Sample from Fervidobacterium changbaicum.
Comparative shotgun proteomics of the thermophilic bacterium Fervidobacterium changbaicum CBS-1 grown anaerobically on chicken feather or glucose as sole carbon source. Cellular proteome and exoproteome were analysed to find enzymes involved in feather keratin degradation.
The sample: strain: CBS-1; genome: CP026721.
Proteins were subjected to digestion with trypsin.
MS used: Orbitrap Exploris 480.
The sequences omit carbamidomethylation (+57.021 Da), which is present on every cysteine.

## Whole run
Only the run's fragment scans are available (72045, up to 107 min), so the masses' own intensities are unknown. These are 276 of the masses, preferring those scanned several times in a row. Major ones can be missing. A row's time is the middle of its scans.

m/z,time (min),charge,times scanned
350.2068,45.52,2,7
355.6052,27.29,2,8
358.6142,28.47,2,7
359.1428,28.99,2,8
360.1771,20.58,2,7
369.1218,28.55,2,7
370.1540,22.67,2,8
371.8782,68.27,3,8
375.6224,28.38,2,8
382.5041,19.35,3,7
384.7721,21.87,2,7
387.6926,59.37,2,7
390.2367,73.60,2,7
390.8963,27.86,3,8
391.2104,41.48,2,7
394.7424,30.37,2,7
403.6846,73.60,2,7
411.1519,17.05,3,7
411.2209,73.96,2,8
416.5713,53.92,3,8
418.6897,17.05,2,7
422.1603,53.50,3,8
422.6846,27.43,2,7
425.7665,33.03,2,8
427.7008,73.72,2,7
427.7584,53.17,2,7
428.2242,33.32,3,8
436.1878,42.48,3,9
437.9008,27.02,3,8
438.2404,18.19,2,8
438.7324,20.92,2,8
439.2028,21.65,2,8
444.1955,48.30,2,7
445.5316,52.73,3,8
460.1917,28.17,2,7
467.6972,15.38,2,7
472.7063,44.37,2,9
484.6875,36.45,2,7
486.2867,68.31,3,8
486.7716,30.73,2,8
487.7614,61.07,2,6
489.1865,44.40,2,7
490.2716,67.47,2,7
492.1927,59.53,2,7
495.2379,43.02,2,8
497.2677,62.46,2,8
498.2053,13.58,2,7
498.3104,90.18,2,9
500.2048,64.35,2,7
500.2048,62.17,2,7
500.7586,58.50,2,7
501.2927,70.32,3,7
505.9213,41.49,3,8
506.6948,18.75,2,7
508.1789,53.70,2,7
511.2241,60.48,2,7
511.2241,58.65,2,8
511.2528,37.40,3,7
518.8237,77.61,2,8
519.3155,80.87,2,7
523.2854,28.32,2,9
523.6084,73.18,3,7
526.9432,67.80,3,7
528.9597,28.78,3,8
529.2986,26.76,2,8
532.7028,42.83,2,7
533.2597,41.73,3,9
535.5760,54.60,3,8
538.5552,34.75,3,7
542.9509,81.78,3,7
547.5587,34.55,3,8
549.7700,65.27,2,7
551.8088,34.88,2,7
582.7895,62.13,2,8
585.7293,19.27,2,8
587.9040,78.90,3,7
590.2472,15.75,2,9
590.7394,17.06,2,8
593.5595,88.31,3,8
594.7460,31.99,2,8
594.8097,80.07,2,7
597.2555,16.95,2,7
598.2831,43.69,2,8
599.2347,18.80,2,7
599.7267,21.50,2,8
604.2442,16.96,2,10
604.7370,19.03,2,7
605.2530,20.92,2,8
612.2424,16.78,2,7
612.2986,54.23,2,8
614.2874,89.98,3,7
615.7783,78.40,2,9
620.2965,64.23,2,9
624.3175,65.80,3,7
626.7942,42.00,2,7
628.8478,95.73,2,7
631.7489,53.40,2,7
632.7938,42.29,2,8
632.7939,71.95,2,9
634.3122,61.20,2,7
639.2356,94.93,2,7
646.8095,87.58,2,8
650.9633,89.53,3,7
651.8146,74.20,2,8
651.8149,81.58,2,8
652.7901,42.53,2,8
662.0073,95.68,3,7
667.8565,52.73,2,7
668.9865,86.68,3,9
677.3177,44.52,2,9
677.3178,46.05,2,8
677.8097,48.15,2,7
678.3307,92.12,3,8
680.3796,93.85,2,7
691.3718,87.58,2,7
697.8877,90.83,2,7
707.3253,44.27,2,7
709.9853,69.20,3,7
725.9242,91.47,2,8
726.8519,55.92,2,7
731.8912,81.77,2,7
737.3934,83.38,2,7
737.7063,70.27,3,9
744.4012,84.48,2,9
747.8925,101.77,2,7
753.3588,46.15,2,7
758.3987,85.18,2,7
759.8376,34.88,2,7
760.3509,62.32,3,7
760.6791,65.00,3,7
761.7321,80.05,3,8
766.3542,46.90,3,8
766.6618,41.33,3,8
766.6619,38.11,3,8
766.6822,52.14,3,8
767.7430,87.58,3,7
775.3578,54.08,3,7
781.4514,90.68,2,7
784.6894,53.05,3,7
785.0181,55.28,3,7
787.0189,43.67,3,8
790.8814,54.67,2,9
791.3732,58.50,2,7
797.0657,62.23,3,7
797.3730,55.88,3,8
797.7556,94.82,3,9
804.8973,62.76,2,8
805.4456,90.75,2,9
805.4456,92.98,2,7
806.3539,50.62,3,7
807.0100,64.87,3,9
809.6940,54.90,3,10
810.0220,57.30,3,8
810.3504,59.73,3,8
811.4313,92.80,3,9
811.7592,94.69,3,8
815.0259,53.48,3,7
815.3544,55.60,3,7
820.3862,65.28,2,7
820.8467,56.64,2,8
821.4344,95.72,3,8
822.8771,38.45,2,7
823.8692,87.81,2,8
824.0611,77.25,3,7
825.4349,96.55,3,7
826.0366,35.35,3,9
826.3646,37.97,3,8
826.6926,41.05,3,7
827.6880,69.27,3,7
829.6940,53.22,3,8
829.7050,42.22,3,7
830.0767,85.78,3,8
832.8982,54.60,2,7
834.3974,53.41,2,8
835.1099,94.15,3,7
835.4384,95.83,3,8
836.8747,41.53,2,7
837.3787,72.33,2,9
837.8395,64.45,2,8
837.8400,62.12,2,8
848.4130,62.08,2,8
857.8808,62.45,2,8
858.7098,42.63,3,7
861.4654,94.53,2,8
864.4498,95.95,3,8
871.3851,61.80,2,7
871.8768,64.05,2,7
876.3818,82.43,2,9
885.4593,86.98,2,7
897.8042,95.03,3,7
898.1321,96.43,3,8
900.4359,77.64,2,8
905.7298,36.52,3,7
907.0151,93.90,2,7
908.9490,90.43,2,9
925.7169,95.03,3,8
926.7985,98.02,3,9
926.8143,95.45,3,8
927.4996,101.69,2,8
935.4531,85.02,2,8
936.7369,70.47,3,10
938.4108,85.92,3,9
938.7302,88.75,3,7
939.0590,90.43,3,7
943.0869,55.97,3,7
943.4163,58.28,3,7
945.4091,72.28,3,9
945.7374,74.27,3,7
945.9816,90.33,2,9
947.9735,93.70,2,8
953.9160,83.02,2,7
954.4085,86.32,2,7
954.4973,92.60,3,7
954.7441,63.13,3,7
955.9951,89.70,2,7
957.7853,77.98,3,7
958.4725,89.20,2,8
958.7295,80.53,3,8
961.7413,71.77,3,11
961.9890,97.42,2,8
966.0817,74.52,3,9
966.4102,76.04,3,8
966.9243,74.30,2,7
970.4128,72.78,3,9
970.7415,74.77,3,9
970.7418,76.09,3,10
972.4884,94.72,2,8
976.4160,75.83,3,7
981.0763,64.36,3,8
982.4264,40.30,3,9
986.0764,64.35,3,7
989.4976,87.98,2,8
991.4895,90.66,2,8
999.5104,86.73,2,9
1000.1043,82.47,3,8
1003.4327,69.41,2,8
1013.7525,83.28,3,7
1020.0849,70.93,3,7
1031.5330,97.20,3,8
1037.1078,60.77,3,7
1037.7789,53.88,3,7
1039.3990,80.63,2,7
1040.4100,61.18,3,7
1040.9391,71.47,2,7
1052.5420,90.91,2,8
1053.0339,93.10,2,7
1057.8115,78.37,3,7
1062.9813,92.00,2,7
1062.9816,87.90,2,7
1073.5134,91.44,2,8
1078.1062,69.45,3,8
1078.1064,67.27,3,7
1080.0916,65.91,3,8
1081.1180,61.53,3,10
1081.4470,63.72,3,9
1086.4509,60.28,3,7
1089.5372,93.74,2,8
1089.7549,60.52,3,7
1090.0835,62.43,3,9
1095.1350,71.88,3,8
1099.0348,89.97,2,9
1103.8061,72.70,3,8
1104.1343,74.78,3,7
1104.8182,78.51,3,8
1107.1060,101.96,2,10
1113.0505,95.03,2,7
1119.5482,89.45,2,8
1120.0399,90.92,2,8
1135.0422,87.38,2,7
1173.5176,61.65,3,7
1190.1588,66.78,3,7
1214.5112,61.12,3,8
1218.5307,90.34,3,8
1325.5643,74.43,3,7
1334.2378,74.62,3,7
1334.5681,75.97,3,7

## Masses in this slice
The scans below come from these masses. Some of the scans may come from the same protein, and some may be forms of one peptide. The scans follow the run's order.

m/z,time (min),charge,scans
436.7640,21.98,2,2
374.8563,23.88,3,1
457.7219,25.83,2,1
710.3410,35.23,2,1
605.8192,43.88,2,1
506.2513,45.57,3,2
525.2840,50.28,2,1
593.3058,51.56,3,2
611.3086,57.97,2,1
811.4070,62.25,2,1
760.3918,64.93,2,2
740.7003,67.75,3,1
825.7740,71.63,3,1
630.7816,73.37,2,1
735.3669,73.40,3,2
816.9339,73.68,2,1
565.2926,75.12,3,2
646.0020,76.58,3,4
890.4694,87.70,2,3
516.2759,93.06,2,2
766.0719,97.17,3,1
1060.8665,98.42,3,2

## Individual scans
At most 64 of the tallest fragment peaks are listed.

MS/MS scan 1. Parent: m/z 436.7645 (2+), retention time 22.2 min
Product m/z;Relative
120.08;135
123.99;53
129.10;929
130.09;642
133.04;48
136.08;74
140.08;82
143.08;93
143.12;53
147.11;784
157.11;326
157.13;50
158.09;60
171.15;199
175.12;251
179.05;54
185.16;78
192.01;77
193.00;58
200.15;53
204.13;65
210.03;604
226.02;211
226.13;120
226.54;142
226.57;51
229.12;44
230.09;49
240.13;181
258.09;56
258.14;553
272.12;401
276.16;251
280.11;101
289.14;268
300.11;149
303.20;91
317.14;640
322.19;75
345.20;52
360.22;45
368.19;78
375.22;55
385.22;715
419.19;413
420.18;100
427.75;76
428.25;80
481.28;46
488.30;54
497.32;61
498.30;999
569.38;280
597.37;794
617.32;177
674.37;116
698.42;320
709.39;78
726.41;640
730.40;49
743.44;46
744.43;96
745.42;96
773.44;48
Assigned peaks: 147.11 (y(1) +K), 276.16 (y(2) +E), 375.22 (y(3) +V), 488.30 (y(4) +I), 385.22 (b(3) +RLD), 498.30 (b(4) +I), 597.37 (b(5) +V), 726.41 (b(6) +E), 129.10 (y(1)-H2O), 130.09 (y(1)-NH3), 258.14 (y(2)-H2O), 368.19 (b(3)-NH3), 481.28 (b(4)-NH3), 709.39 (b(6)-NH3), 569.38 (a(5)), 698.42 (a(6)), 427.75 (prec-H2O²⁺), 428.25 (prec-NH3²⁺), 229.12 (int LD)
Rank 1: RLDIVEK (prob. 0.95)
From: ABC transporter permease (CBS1_04830, A0ABX5QRX3)

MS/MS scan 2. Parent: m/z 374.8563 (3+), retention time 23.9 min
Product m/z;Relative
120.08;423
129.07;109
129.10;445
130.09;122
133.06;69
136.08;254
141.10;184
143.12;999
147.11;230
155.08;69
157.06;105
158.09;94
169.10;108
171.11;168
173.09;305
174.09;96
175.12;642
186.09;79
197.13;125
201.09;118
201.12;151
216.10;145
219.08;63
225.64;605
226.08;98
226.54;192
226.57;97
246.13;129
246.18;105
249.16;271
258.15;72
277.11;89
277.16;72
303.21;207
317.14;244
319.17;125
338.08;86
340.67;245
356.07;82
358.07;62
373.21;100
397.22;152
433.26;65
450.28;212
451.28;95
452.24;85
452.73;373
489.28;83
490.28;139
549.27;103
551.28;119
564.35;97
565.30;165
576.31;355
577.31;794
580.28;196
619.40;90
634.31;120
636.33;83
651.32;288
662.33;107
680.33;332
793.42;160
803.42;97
Assigned peaks: 175.12 (y(1) +R), 303.21 (y(2) +K), 450.28 (y(3) +F), 225.64 (y(3)²⁺), 565.30 (y(4) +D), 680.33 (y(5) +D), 340.67 (y(5)²⁺), 793.42 (y(6) +L), 397.22 (y(6)²⁺), 158.09 (y(1)-NH3), 433.26 (y(3)-NH3), 662.33 (y(5)-H2O), 452.24 (y(7)-H2O²⁺), 452.73 (y(7)-NH3²⁺), 174.09 (a(2)), 120.08 (Imm-F)
Rank 1: NSQLDDFKR (prob. 0.99)
From: ABC transporter permease (CBS1_04830, A0ABX5QRX3)

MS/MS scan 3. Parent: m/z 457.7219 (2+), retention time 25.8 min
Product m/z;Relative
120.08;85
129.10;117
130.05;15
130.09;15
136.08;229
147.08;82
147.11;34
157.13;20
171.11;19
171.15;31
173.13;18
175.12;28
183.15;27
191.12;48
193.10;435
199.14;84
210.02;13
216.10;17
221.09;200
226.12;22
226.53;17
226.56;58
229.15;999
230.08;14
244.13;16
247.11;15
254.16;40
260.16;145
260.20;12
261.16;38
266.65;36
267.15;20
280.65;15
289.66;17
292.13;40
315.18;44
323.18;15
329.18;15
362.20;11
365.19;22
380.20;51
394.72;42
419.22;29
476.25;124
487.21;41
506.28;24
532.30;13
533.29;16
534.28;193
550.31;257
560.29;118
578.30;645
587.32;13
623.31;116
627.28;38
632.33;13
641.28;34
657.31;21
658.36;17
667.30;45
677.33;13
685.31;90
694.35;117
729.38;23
Assigned peaks: 147.11 (y(1) +K), 261.16 (y(2) +N), 362.20 (y(3) +T), 419.22 (y(4) +G), 476.25 (y(5) +G), 623.31 (y(6) +F), 694.35 (y(7) +A), 221.09 (b(2) +GY), 292.13 (b(3) +A), 129.10 (y(1)-H2O), 130.09 (y(1)-NH3), 244.13 (y(2)-NH3), 677.33 (y(7)-NH3), 193.10 (a(2)), 216.10 (int GGT), 120.08 (Imm-F), 136.08 (Imm-Y)
Rank 1: GYAFGGTNK (prob. 0.99)
From: ABC transporter permease (CBS1_04830, A0ABX5QRX3)

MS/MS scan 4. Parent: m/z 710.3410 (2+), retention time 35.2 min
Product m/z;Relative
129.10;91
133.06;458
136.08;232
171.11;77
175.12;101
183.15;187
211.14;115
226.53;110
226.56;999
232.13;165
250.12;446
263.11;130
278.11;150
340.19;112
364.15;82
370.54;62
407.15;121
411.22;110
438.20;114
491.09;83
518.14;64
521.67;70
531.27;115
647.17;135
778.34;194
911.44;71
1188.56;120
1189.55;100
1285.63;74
Assigned peaks: 133.06 (y(1) +N), 232.13 (y(2) +V), 278.11 (b(2) +NY), 407.15 (b(3) +E), 778.34 (b(6) +NKE), 438.20 (b(7)²⁺ +P), 1188.56 (b(10) +IEA), 250.12 (a(2)), 171.11 (int AV), 183.15 (int PI-CO), 211.14 (int PI), 340.19 (int EPI), 411.22 (int PIEA), 136.08 (Imm-Y)
Rank 1: NYENKEPIEAVN (prob. 0.99)
From: ABC transporter permease (CBS1_04830, A0ABX5QRX3)

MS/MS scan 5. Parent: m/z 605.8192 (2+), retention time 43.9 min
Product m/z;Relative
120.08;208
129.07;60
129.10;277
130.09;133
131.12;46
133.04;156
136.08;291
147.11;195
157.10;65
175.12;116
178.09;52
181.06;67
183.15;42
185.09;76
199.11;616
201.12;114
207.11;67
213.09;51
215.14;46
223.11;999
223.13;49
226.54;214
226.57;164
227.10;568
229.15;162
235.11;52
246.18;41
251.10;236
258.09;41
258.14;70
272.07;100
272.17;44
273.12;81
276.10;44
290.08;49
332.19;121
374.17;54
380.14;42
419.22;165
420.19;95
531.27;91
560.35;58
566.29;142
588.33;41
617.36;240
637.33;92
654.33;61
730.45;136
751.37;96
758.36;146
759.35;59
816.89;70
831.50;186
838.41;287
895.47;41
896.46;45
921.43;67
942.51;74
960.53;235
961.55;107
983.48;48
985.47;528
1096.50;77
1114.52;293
Assigned peaks: 147.11 (y(1) +K), 246.18 (y(2) +V), 560.35 (y(5) +SQV), 617.36 (y(6) +G), 730.45 (y(7) +L), 831.50 (y(8) +T), 960.53 (y(9) +E), 251.10 (b(2) +SY), 380.14 (b(3) +E), 129.10 (y(1)-H2O), 130.09 (y(1)-NH3), 229.15 (y(2)-NH3), 942.51 (y(9)-H2O), 223.11 (a(2)), 258.14 (int LGS), 273.12 (int GSQ), 136.08 (Imm-Y)
Rank 1: SYETLGSQVVK (prob. 0.99)
From: ABC transporter permease (CBS1_04830, A0ABX5QRX3)

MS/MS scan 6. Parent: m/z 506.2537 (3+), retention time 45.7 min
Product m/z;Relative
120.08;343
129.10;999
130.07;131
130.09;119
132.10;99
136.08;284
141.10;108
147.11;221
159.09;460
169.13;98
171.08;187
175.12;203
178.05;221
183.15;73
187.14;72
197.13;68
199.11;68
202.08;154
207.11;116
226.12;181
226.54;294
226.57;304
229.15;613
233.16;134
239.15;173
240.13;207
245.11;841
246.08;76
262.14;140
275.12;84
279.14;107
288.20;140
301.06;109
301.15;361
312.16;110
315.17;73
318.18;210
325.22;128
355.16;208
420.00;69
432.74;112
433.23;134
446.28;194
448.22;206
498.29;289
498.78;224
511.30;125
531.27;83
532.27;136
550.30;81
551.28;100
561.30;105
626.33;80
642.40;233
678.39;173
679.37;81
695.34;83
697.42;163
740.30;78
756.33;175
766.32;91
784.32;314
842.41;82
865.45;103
Assigned peaks: 147.11 (y(1) +K), 262.14 (y(2) +D), 448.22 (y(3) +W), 561.30 (y(4) +L), 199.11 (b(3)²⁺ +KMH), 129.10 (y(1)-H2O), 130.09 (y(1)-NH3), 245.11 (y(2)-NH3), 159.09 (Imm-W)
Rank 1: KMHLEDTTLWDK (prob. 0.85)
From: ABC transporter permease (CBS1_04830, A0ABX5QRX3)

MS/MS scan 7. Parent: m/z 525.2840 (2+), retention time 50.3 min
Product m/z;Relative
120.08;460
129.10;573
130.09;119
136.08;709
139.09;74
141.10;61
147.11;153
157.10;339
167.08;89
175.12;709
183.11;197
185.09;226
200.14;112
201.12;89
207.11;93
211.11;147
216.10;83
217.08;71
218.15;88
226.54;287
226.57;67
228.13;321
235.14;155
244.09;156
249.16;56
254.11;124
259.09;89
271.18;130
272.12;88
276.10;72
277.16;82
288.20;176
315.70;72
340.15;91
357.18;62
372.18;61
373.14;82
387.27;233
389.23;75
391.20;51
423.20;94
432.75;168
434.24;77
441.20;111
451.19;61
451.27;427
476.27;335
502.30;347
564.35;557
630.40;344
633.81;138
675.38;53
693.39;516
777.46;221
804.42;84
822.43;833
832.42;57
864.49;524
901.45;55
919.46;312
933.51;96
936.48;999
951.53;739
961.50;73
Assigned peaks: 175.12 (y(1) +R), 288.20 (y(2) +L), 451.27 (y(3) +Y), 564.35 (y(4) +I), 693.39 (y(5) +E), 822.43 (y(6) +E), 936.48 (y(7) +N), 228.13 (b(2) +IN), 357.18 (b(3) +E), 271.18 (y(2)-NH3), 434.24 (y(3)-NH3), 675.38 (y(5)-H2O), 804.42 (y(6)-H2O), 919.46 (y(7)-NH3), 211.11 (b(2)-NH3), 340.15 (b(3)-NH3), 200.14 (a(2)), 216.10 (int NE-CO), 244.09 (int NE), 249.16 (int IY-CO), 259.09 (int EE), 277.16 (int IY), 372.18 (int EEI), 373.14 (int NEE), 136.08 (Imm-Y)
Rank 1: INEEIYLR (prob. 0.99)
From: ABC transporter permease (CBS1_04830, A0ABX5QRX3)

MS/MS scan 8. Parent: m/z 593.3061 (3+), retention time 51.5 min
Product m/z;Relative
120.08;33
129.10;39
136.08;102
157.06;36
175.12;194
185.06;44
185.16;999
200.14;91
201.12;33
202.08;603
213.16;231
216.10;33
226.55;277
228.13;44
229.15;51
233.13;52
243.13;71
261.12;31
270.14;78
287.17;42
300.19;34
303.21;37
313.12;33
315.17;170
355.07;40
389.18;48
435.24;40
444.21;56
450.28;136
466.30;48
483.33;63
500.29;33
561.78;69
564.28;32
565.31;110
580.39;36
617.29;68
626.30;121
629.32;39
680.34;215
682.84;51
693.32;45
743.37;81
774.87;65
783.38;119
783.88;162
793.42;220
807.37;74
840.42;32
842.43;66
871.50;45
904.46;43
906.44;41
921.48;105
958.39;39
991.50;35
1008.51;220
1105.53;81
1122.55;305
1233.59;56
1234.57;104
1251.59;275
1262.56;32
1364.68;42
Relative to scan 2, the neutral mass is about 655.35 Da heavier. Recurring here: scan 2's y(1), y(2), y(3), y(4), y(5) and y(6).
Assigned peaks: 175.12 (y(1) +R), 303.21 (y(2) +K), 450.28 (y(3) +F), 565.31 (y(4) +D), 680.34 (y(5) +D), 793.42 (y(6) +L), 921.48 (y(7) +Q), 1008.51 (y(8) +S), 1122.55 (y(9) +N), 561.78 (y(9)²⁺), 1251.59 (y(10) +E), 626.30 (y(10)²⁺), 1364.68 (y(11) +I), 682.84 (y(11)²⁺), 783.38 (y(13)²⁺ +SN), 213.16 (b(2) +VI), 300.19 (b(3) +S), 1105.53 (y(9)-NH3), 1233.59 (y(10)-H2O), 1234.57 (y(10)-NH3), 617.29 (y(10)-H2O²⁺), 774.87 (y(13)-NH3²⁺), 185.16 (a(2)), 200.14 (int NI-CO), 201.12 (int IS), 202.08 (int SN), 216.10 (int SQ), 228.13 (int NI), 243.13 (int IE), 315.17 (int ISN), 444.21 (int SNIE), 120.08 (Imm-F), 783.88 (y(13)²⁺ isotope)
Rank 1: VISNIENSQLDDFKR (prob. 0.99)
From: ABC transporter permease (CBS1_04830, A0ABX5QRX3)
Further peaks fit a co-eluting peptide: KLLQPYQVNEELM(ox)R [z=3] - 483.33 (b(4)), 564.28 (y(4)), 580.39 (b(5)), 693.32 (y(5)), 871.50 (b(7)), 906.44 (y(7))

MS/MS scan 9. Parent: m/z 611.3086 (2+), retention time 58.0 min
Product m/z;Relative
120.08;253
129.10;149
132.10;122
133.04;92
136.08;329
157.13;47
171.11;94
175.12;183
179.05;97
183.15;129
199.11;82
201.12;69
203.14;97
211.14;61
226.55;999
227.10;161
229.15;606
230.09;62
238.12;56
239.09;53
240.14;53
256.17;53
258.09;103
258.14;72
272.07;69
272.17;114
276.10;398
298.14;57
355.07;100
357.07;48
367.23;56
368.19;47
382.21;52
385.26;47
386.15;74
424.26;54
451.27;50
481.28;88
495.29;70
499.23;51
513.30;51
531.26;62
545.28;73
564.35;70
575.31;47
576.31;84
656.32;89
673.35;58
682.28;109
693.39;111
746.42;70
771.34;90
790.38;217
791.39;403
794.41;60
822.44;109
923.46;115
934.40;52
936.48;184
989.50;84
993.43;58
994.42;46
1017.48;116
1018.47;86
Compared with scan 7, the neutral mass is about 172.05 Da heavier. The peaks in common include that scan's y(1), y(3), y(4), y(5), y(6) and y(7).
Assigned peaks: 175.12 (y(1) +R), 451.27 (y(3) +YL), 564.35 (y(4) +I), 693.39 (y(5) +E), 822.44 (y(6) +E), 936.48 (y(7) +N), 771.34 (b(7)), 258.14 (a(3)), 136.08 (Imm-Y)
Rank 1: GDINEEIYLR (prob. 0.90)
From: ABC transporter permease (CBS1_04830, A0ABX5QRX3)

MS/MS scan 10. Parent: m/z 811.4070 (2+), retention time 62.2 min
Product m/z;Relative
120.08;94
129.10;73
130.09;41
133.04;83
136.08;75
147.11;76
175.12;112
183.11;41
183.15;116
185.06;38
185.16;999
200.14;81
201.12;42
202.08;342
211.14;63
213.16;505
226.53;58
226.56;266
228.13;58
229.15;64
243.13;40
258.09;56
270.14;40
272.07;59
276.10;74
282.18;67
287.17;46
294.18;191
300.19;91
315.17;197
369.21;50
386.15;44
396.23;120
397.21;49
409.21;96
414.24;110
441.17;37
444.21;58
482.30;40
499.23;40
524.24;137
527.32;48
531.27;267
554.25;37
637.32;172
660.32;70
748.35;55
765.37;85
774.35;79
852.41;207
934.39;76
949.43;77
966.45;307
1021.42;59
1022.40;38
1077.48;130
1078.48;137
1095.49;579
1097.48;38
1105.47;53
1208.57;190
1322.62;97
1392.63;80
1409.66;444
Against scan 8, the neutral mass is about 156.10 Da lighter. Recurring here: scan 8's b(2) and b(3). Shifted by that mass: that scan's y(2) to 147.11 (y(1) here), y(3) to 294.18 (y(2) here), y(4) to 409.21 (y(3) here), y(5) to 524.24 (y(4) here), y(6) to 637.32 (y(5) here).
Assigned peaks: 147.11 (y(1) +K), 294.18 (y(2) +F), 409.21 (y(3) +D), 524.24 (y(4) +D), 637.32 (y(5) +L), 765.37 (y(6) +Q), 852.41 (y(7) +S), 966.45 (y(8) +N), 1095.49 (y(9) +E), 1208.57 (y(10) +I), 1322.62 (y(11) +N), 1409.66 (y(12) +S), 213.16 (b(2) +VI), 300.19 (b(3) +S), 414.24 (b(4) +N), 527.32 (b(5) +I), 129.10 (y(1)-H2O), 130.09 (y(1)-NH3), 748.35 (y(6)-NH3), 949.43 (y(8)-NH3), 1077.48 (y(9)-H2O), 1392.63 (y(12)-NH3), 282.18 (b(3)-H2O), 396.23 (b(4)-H2O), 397.21 (b(4)-NH3), 185.16 (a(2)), 183.11 (int IS-H2O), 200.14 (int NI-CO), 201.12 (int IS), 202.08 (int SN), 228.13 (int NI), 243.13 (int IE), 315.17 (int ISN), 120.08 (Imm-F), 1078.48 (y(9)-H2O isotope)
Rank 1: VISNIENSQLDDFK (prob. 0.99)
From: ABC transporter permease (CBS1_04830, A0ABX5QRX3)

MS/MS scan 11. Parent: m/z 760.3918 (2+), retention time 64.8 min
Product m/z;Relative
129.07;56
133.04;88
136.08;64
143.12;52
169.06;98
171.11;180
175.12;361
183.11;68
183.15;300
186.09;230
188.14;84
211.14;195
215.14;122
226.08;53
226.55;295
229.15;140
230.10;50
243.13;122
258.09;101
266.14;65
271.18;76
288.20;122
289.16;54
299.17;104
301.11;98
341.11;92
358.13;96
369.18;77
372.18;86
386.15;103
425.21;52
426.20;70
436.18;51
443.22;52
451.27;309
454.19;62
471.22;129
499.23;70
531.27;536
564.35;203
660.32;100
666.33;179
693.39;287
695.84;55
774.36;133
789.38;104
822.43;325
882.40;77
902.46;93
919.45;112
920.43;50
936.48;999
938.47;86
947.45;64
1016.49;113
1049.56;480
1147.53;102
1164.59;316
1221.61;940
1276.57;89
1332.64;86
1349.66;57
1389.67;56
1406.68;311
Against scan 9, the neutral mass is about 298.17 Da heavier. The peaks in common include that scan's y(1), y(3), y(4), y(5), y(6) and y(7).
Assigned peaks: 175.12 (y(1) +R), 288.20 (y(2) +L), 451.27 (y(3) +Y), 564.35 (y(4) +I), 693.39 (y(5) +E), 822.43 (y(6) +E), 936.48 (y(7) +N), 1049.56 (y(8) +I), 1164.59 (y(9) +D), 1221.61 (y(10) +G), 1349.66 (y(11) +Q), 1406.68 (y(12) +G), 171.11 (b(2) +IG), 299.17 (b(3) +Q), 471.22 (b(5) +GD), 919.45 (y(7)-NH3), 1332.64 (y(11)-NH3), 666.33 (y(11)-H2O²⁺), 1389.67 (y(12)-NH3), 454.19 (b(5)-NH3), 143.12 (a(2)), 271.18 (a(3)), 443.22 (a(5)), 186.09 (int GQ), 215.14 (int EI-CO), 243.13 (int EI), 301.11 (int QGD), 358.13 (int GQGD), 372.18 (int EEI), 136.08 (Imm-Y)
Rank 1: IGQGDINEEIYLR (prob. 0.99)
From: ABC transporter permease (CBS1_04830, A0ABX5QRX3)

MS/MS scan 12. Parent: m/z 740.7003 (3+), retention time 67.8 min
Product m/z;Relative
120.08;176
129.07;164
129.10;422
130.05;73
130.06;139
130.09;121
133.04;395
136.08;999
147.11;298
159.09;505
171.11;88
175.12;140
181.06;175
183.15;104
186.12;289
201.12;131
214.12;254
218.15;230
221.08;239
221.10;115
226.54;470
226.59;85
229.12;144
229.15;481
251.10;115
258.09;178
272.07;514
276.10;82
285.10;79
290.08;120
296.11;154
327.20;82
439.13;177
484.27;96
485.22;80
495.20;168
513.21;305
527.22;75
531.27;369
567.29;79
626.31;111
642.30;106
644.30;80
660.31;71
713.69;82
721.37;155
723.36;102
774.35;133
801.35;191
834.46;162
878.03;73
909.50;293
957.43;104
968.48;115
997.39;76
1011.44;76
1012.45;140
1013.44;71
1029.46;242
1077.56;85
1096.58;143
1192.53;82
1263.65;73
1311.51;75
Assigned peaks: 147.11 (y(1) +K), 218.15 (y(2) +A), 721.37 (y(7)), 834.46 (y(8) +I), 1077.56 (y(10) +DK), 1263.65 (y(11) +W), 968.48 (y(17)²⁺), 285.10 (b(2) +M(ox)H), 527.22 (b(4) +LE), 957.43 (b(8)), 129.10 (y(1)-H2O), 130.09 (y(1)-NH3), 201.12 (y(2)-NH3), 221.10 (b(2)-CH4SO), 159.09 (Imm-W)
Rank 1: M(ox)HLEDTTLWDKISSETVAK (prob. 0.90)
From: ABC transporter permease (CBS1_04830, A0ABX5QRX3)

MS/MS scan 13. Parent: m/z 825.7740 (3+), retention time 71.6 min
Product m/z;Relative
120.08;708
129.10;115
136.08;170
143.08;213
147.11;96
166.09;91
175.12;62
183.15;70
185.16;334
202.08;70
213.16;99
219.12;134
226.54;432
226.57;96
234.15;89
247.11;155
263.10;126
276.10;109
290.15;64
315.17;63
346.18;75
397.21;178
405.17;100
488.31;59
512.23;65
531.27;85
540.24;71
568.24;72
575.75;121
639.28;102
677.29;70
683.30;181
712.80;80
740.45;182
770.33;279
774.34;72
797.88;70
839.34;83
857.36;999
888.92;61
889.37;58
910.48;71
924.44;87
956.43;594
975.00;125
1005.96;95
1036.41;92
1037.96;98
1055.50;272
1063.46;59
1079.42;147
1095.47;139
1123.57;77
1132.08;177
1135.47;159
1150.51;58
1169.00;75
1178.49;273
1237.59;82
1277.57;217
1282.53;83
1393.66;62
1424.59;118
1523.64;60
Compared with scan 8, this peptide measures about 697.40 Da heavier. The peaks in common include scan 8's b(2). Moved by the same mass, divided by the ion's charge: that scan's y(9)²⁺ to 910.48 (y(15)²⁺ here), y(10)²⁺ to 975.00 (y(16)²⁺ here), y(13)²⁺ to 1132.08 (y(19)²⁺ here).
Assigned peaks: 147.11 (y(1) +K), 488.31 (y(4) +IVE), 910.48 (y(15)²⁺), 975.00 (y(16)²⁺ +E), 1132.08 (y(19)²⁺ +SNI), 213.16 (b(2) +VI), 129.10 (y(1)-H2O), 1123.57 (y(19)-NH3²⁺), 397.21 (b(4)-NH3), 185.16 (a(2)), 315.17 (int ISN), 120.08 (Imm-F)
Rank 1: VISNIENSQLDDFKRLDIVEK (prob. 0.90)
From: ABC transporter permease (CBS1_04830, A0ABX5QRX3)

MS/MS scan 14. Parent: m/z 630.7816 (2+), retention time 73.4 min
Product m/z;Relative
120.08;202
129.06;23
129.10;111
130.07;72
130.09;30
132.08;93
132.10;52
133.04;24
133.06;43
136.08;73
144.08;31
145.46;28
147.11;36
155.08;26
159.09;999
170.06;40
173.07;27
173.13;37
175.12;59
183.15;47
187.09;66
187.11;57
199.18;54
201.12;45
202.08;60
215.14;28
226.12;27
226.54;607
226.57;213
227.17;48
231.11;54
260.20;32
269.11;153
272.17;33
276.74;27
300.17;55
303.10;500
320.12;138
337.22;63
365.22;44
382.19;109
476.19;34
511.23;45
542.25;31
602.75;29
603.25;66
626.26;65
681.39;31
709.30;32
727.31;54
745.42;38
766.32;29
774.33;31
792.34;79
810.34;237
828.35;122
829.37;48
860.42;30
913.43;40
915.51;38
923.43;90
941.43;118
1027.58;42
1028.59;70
Assigned peaks: 320.12 (y(2) +WD), 269.11 (b(2) +MH), 382.19 (b(3) +L), 511.23 (b(4) +E), 626.26 (b(5) +D), 727.31 (b(6) +T), 828.35 (b(7) +T), 941.43 (b(8) +L), 709.30 (b(6)-H2O), 810.34 (b(7)-H2O), 923.43 (b(8)-H2O), 159.09 (Imm-W)
Rank 1: MHLEDTTLWD (prob. 0.99)
From: ABC transporter permease (CBS1_04830, A0ABX5QRX3)

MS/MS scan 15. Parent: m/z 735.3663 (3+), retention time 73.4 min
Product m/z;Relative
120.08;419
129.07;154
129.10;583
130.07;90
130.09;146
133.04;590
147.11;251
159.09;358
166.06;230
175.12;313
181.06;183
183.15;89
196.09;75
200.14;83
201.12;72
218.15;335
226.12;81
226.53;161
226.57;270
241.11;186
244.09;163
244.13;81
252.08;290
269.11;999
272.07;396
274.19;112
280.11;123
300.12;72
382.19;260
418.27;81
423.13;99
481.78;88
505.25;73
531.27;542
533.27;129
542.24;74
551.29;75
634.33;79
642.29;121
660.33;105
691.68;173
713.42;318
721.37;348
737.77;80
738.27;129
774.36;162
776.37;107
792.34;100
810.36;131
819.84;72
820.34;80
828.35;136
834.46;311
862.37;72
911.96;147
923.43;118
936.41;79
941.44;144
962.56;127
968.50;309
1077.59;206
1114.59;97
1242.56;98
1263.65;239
Compared with scan 12, this peptide measures about 16.00 Da lighter. The peaks in common include scan 12's y(1), y(2), y(7), y(8), y(10), y(11) and y(17)²⁺. Moved by the same mass: scan 12's b(2) to 269.11, b(8) to 941.44.
Assigned peaks: 147.11 (y(1) +K), 218.15 (y(2) +A), 418.27 (y(4) +TV), 721.37 (y(7) +SSE), 834.46 (y(8) +I), 962.56 (y(9) +K), 481.78 (y(9)²⁺), 1077.59 (y(10) +D), 1263.65 (y(11) +W), 911.96 (y(16)²⁺), 968.50 (y(17)²⁺ +L), 269.11 (b(2) +MH), 382.19 (b(3) +L), 828.35 (b(7)), 941.44 (b(8) +L), 1242.56 (b(10) +WD), 129.10 (y(1)-H2O), 130.09 (y(1)-NH3), 200.14 (y(2)-H2O), 201.12 (y(2)-NH3), 923.43 (b(8)-H2O), 241.11 (a(2)), 159.09 (Imm-W)
Rank 1: MHLEDTTLWDKISSETVAK (prob. 0.99)
From: ABC transporter permease (CBS1_04830, A0ABX5QRX3)

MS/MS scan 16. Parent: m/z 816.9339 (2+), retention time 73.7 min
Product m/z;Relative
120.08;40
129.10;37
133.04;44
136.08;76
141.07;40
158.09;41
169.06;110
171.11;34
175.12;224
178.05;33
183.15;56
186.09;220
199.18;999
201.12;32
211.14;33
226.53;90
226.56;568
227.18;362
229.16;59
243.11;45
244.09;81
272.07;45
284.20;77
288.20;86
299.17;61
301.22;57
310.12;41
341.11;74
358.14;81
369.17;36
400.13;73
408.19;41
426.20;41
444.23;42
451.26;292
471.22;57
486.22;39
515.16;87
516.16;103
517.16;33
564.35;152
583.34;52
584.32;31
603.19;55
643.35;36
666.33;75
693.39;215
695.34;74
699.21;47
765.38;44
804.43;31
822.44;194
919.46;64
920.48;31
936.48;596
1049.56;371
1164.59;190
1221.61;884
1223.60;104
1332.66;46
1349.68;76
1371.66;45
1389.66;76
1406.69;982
Compared with scan 11, the neutral mass is about 113.08 Da heavier. The peaks in common include that scan's y(5), y(6), y(7), y(8), y(9), y(10), y(11) and y(12). Shifted by that mass: scan 11's b(2) to 284.20 (b(3) here).
Assigned peaks: 175.12 (y(1) +R), 288.20 (y(2) +L), 451.26 (y(3) +Y), 564.35 (y(4) +I), 693.39 (y(5) +E), 822.44 (y(6) +E), 936.48 (y(7) +N), 1049.56 (y(8) +I), 1164.59 (y(9) +D), 1221.61 (y(10) +G), 1349.68 (y(11) +Q), 1406.69 (y(12) +G), 227.18 (b(2) +LI), 284.20 (b(3) +G), 158.09 (y(1)-NH3), 804.43 (y(6)-H2O), 919.46 (y(7)-NH3), 1332.66 (y(11)-NH3), 666.33 (y(11)-H2O²⁺), 1389.66 (y(12)-NH3), 695.34 (y(12)-NH3²⁺), 199.18 (a(2)), 171.11 (int IG), 186.09 (int GQ), 243.11 (int GQG), 244.09 (int NE), 299.17 (int IGQ), 358.14 (int GQGD), 486.22 (int INEE), 136.08 (Imm-Y)
Rank 1: LIGQGDINEEIYLR (prob. 0.99)
From: ABC transporter permease (CBS1_04830, A0ABX5QRX3)

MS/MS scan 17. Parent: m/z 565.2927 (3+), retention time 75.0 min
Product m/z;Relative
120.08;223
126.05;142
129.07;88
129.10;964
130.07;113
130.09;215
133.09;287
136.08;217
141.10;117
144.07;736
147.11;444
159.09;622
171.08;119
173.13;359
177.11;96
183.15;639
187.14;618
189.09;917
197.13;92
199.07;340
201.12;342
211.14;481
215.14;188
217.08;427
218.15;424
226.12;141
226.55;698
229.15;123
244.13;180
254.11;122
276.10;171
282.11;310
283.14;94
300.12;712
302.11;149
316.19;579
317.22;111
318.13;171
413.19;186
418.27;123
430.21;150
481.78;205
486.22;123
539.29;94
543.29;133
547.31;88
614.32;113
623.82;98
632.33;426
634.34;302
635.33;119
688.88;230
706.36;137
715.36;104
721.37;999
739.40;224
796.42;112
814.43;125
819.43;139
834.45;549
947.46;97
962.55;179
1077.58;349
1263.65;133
Compared with scan 15, this peptide measures about 510.22 Da lighter. Shared peaks include scan 15's y(2), y(4), y(7), y(8), y(9), y(9)²⁺, y(10) and y(11). Moved by the same mass: scan 15's b(7) to 318.13 (b(3) here).
Assigned peaks: 147.11 (y(1) +K), 218.15 (y(2) +A), 317.22 (y(3) +V), 418.27 (y(4) +T), 547.31 (y(5) +E), 634.34 (y(6) +S), 721.37 (y(7) +S), 834.45 (y(8) +I), 962.55 (y(9) +K), 481.78 (y(9)²⁺), 1077.58 (y(10) +D), 539.29 (y(10)²⁺), 1263.65 (y(11) +W), 632.33 (y(11)²⁺), 688.88 (y(12)²⁺ +L), 739.40 (y(13)²⁺ +T), 217.08 (b(2) +DT), 318.13 (b(3) +T), 129.10 (y(1)-H2O), 130.09 (y(1)-NH3), 201.12 (y(2)-NH3), 623.82 (y(11)-NH3²⁺), 199.07 (b(2)-H2O), 300.12 (b(3)-H2O), 189.09 (a(2)), 187.14 (int TL-CO), 197.13 (int TL-H2O), 215.14 (int TL), 244.13 (int DK), 302.11 (int WD), 316.19 (int TTL), 430.21 (int WDK), 543.29 (int LWDK), 159.09 (Imm-W)
Rank 1: DTTLWDKISSETVAK (prob. 0.99)
From: ABC transporter permease (CBS1_04830, A0ABX5QRX3)

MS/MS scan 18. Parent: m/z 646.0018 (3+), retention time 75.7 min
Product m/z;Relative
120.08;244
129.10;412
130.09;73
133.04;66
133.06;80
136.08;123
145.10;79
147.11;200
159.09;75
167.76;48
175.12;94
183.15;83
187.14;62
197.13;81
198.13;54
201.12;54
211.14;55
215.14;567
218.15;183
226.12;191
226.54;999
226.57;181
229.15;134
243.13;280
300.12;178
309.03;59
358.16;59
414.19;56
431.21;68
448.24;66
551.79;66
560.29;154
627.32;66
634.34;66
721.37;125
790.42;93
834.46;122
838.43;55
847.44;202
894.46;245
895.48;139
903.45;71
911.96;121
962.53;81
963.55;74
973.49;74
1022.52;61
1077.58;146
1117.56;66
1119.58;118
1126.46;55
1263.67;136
Against scan 17, this peptide measures about 242.13 Da heavier. The peaks in common include that scan's y(1), y(2), y(6), y(7), y(8), y(10) and y(11).
Assigned peaks: 147.11 (y(1) +K), 218.15 (y(2) +A), 634.34 (y(6)), 721.37 (y(7) +S), 834.46 (y(8) +I), 1077.58 (y(10) +DK), 1263.67 (y(11) +W), 847.44 (y(15)²⁺), 911.96 (y(16)²⁺ +E), 243.13 (b(2) +LE), 358.16 (b(3) +D), 129.10 (y(1)-H2O), 130.09 (y(1)-NH3), 201.12 (y(2)-NH3), 838.43 (y(15)-H2O²⁺), 903.45 (y(16)-NH3²⁺), 215.14 (a(2)), 159.09 (Imm-W)
Rank 1: LEDTTLWDKISSETVAK (prob. 0.99)
From: ABC transporter permease (CBS1_04830, A0ABX5QRX3)

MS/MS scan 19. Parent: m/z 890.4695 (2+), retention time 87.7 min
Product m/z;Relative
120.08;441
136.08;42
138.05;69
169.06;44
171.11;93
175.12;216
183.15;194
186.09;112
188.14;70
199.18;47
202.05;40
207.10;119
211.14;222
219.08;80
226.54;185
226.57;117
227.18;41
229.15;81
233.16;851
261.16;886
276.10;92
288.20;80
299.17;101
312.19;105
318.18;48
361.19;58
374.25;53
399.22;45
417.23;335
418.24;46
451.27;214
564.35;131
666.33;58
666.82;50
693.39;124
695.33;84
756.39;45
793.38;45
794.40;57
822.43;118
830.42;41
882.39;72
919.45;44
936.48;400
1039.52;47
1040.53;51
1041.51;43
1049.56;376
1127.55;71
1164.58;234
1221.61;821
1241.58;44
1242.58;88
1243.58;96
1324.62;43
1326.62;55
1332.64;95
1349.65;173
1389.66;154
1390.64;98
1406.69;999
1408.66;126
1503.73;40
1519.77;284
Compared with scan 16, the neutral mass is about 147.07 Da heavier. The peaks in common include scan 16's y(4), y(5), y(6), y(7), y(8), y(9), y(10) and y(12). Shifted by that mass: scan 16's b(2) to 374.25 (b(3) here).
Assigned peaks: 175.12 (y(1) +R), 288.20 (y(2) +L), 451.27 (y(3) +Y), 564.35 (y(4) +I), 693.39 (y(5) +E), 822.43 (y(6) +E), 936.48 (y(7) +N), 1049.56 (y(8) +I), 1164.58 (y(9) +D), 1221.61 (y(10) +G), 1406.69 (y(12) +GQ), 1519.77 (y(13) +I), 261.16 (b(2) +FL), 374.25 (b(3) +I), 919.45 (y(7)-NH3), 1332.64 (y(11)-NH3), 666.33 (y(11)-H2O²⁺), 666.82 (y(11)-NH3²⁺), 1389.66 (y(12)-NH3), 695.33 (y(12)-NH3²⁺), 233.16 (a(2)), 171.11 (int IG), 186.09 (int GQ), 199.18 (int LI-CO), 227.18 (int LI), 299.17 (int IGQ), 120.08 (Imm-F), 136.08 (Imm-Y)
Rank 1: FLIGQGDINEEIYLR (prob. 0.99)
From: ABC transporter permease (CBS1_04830, A0ABX5QRX3)

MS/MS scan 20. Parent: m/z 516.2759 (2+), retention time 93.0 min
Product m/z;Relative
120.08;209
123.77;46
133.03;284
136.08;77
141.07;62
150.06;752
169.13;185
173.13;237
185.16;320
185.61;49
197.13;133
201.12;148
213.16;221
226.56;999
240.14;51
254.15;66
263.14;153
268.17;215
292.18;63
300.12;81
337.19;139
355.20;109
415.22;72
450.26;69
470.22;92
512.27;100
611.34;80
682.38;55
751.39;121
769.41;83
Assigned peaks: 150.06 (y(1) +M), 263.14 (y(2) +L), 213.16 (b(2) +VL), 415.22 (b(4) +SD), 512.27 (b(5) +P), 611.34 (b(6) +V), 682.38 (b(7) +A), 769.41 (b(8) +S), 751.39 (b(8)-H2O), 185.16 (a(2)), 268.17 (int PVA), 355.20 (int PVAS)
Rank 1: VLSDPVASLM (prob. 0.99)
From: ABC transporter permease (CBS1_04830, A0ABX5QRX3)

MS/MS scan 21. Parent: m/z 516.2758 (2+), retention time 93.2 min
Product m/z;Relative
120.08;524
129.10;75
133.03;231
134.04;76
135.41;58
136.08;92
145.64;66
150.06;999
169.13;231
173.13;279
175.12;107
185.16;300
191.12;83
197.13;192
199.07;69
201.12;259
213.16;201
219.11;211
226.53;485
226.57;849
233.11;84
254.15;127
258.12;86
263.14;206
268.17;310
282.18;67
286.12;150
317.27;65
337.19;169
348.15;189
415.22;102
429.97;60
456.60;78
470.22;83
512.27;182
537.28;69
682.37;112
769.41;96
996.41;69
The same precursor as scan 20 and at about the same time. Recurring here: scan 20's b(2), b(4), b(5), b(7), b(8), y(1) and y(2).
Assigned peaks: 150.06 (y(1) +M), 263.14 (y(2) +L), 213.16 (b(2) +VL), 415.22 (b(4) +SD), 512.27 (b(5) +P), 682.37 (b(7) +VA), 769.41 (b(8) +S), 282.18 (b(3)-H2O), 185.16 (a(2)), 268.17 (int PVA)
Rank 1: VLSDPVASLM (prob. 0.99)
From: ABC transporter permease (CBS1_04830, A0ABX5QRX3)

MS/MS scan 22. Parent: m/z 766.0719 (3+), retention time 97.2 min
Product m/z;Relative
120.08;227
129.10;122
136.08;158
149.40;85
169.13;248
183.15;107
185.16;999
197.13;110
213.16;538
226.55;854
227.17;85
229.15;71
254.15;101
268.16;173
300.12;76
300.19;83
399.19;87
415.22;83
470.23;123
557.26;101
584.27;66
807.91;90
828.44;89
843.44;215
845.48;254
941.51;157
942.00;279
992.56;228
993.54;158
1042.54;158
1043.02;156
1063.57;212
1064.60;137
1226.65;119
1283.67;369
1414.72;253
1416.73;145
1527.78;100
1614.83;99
Against scan 20, the neutral mass is about 1264.66 Da heavier. The peaks in common include scan 20's b(2) and b(4). Moved by the same mass: scan 20's y(1) to 1414.72 (y(13) here), y(2) to 1527.78 (y(14) here).
Assigned peaks: 845.48 (y(8)), 992.56 (y(9) +F), 1063.57 (y(10) +A), 1226.65 (y(11) +Y), 1283.67 (y(12) +G), 1414.72 (y(13) +M), 1527.78 (y(14) +L), 1614.83 (y(15) +S), 807.91 (y(15)²⁺), 843.44 (y(16)²⁺ +A), 941.51 (y(18)²⁺ +PV), 1042.54 (y(20)²⁺ +SD), 213.16 (b(2) +VL), 300.19 (b(3) +S), 415.22 (b(4) +D), 129.10 (y(1)-H2O), 185.16 (a(2)), 169.13 (int PV-CO), 197.13 (int PV), 268.16 (int PVA), 300.12 (int SDP), 399.19 (int SDPV), 120.08 (Imm-F), 136.08 (Imm-Y)
Rank 1: VLSDPVASLMGYAFGGTNKLQK (prob. 0.99)
From: ABC transporter permease (CBS1_04830, A0ABX5QRX3)

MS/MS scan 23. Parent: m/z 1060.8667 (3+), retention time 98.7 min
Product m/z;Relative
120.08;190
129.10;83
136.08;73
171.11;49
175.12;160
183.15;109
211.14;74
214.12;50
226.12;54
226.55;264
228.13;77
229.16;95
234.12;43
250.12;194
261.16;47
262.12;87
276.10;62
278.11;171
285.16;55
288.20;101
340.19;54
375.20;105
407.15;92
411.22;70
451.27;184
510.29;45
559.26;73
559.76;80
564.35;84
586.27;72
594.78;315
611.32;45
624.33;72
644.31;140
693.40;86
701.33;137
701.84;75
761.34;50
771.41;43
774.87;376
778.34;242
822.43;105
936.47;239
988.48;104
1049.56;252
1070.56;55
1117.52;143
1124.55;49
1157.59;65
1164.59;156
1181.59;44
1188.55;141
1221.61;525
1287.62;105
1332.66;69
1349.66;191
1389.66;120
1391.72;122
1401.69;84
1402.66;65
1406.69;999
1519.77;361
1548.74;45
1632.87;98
Compared with scan 19, the neutral mass is about 1400.65 Da heavier. Shared peaks include scan 19's y(5), y(6), y(7), y(8), y(9), y(10), y(12) and y(13).
Assigned peaks: 175.12 (y(1) +R), 288.20 (y(2) +L), 451.27 (y(3) +Y), 564.35 (y(4) +I), 693.40 (y(5) +E), 822.43 (y(6) +E), 936.47 (y(7) +N), 1049.56 (y(8) +I), 1164.59 (y(9) +D), 1221.61 (y(10) +G), 611.32 (y(10)²⁺), 1349.66 (y(11) +Q), 1406.69 (y(12) +G), 1519.77 (y(13) +I), 1632.87 (y(14) +L), 278.11 (b(2) +NY), 407.15 (b(3) +E), 778.34 (b(6) +NKE), 988.48 (b(8) +PI), 1117.52 (b(9) +E), 559.26 (b(9)²⁺), 1188.55 (b(10) +A), 594.78 (b(10)²⁺), 1287.62 (b(11) +V), 644.31 (b(11)²⁺), 701.33 (b(12)²⁺ +N), 1548.74 (b(13) +F), 774.87 (b(13)²⁺), 1389.66 (y(12)-NH3), 586.27 (b(10)-NH3²⁺), 250.12 (a(2)), 171.11 (int AV), 183.15 (int PI-CO), 211.14 (int PI), 214.12 (int VN), 228.13 (int IN), 234.12 (int NF-CO), 261.16 (int FL), 262.12 (int NF), 285.16 (int AVN), 340.19 (int EPI), 375.20 (int NFL), 411.22 (int PIEA), 120.08 (Imm-F), 136.08 (Imm-Y), 559.76 (b(9)²⁺ isotope)
Rank 1: NYENKEPIEAVNFLIGQGDINEEIYLR (prob. 0.99)
From: ABC transporter permease (CBS1_04830, A0ABX5QRX3)

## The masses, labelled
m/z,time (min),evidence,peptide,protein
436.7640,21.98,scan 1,RLDIVEK,ABC transporter permease (A0ABX5QRX3)
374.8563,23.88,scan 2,NSQLDDFKR,ABC transporter permease (A0ABX5QRX3)
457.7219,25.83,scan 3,GYAFGGTNK,ABC transporter permease (A0ABX5QRX3)
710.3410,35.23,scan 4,NYENKEPIEAVN,ABC transporter permease (A0ABX5QRX3)
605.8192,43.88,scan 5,SYETLGSQVVK,ABC transporter permease (A0ABX5QRX3)
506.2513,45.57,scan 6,KMHLEDTTLWDK,ABC transporter permease (A0ABX5QRX3)
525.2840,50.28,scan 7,INEEIYLR,ABC transporter permease (A0ABX5QRX3)
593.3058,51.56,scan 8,VISNIENSQLDDFKR,ABC transporter permease (A0ABX5QRX3)
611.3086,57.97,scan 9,GDINEEIYLR,ABC transporter permease (A0ABX5QRX3)
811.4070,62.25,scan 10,VISNIENSQLDDFK,ABC transporter permease (A0ABX5QRX3)
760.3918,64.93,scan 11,IGQGDINEEIYLR,ABC transporter permease (A0ABX5QRX3)
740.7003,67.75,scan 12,M(ox)HLEDTTLWDKISSETVAK,ABC transporter permease (A0ABX5QRX3)
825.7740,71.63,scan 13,VISNIENSQLDDFKRLDIVEK,ABC transporter permease (A0ABX5QRX3)
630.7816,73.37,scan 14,MHLEDTTLWD,ABC transporter permease (A0ABX5QRX3)
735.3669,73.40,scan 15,MHLEDTTLWDKISSETVAK,ABC transporter permease (A0ABX5QRX3)
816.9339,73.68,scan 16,LIGQGDINEEIYLR,ABC transporter permease (A0ABX5QRX3)
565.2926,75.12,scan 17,DTTLWDKISSETVAK,ABC transporter permease (A0ABX5QRX3)
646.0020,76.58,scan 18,LEDTTLWDKISSETVAK,ABC transporter permease (A0ABX5QRX3)
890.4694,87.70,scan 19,FLIGQGDINEEIYLR,ABC transporter permease (A0ABX5QRX3)
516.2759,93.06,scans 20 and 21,VLSDPVASLM,ABC transporter permease (A0ABX5QRX3)
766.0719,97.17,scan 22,VLSDPVASLMGYAFGGTNKLQK,ABC transporter permease (A0ABX5QRX3)
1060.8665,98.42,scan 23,NYENKEPIEAVNFLIGQGDINEEIYLR,ABC transporter permease (A0ABX5QRX3)

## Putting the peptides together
- Scans 1, 2, 3, 4, 5, 6, 7, 8, 9, 10, 11, 12, 13, 14, 15, 16, 17, 18, 19, 20, 21, 22 and 23: 21 peptides of ABC transporter permease (CBS1_04830, A0ABX5QRX3). These scans cover residues 451-504, 507-533 and 539-558 of its 828 residues.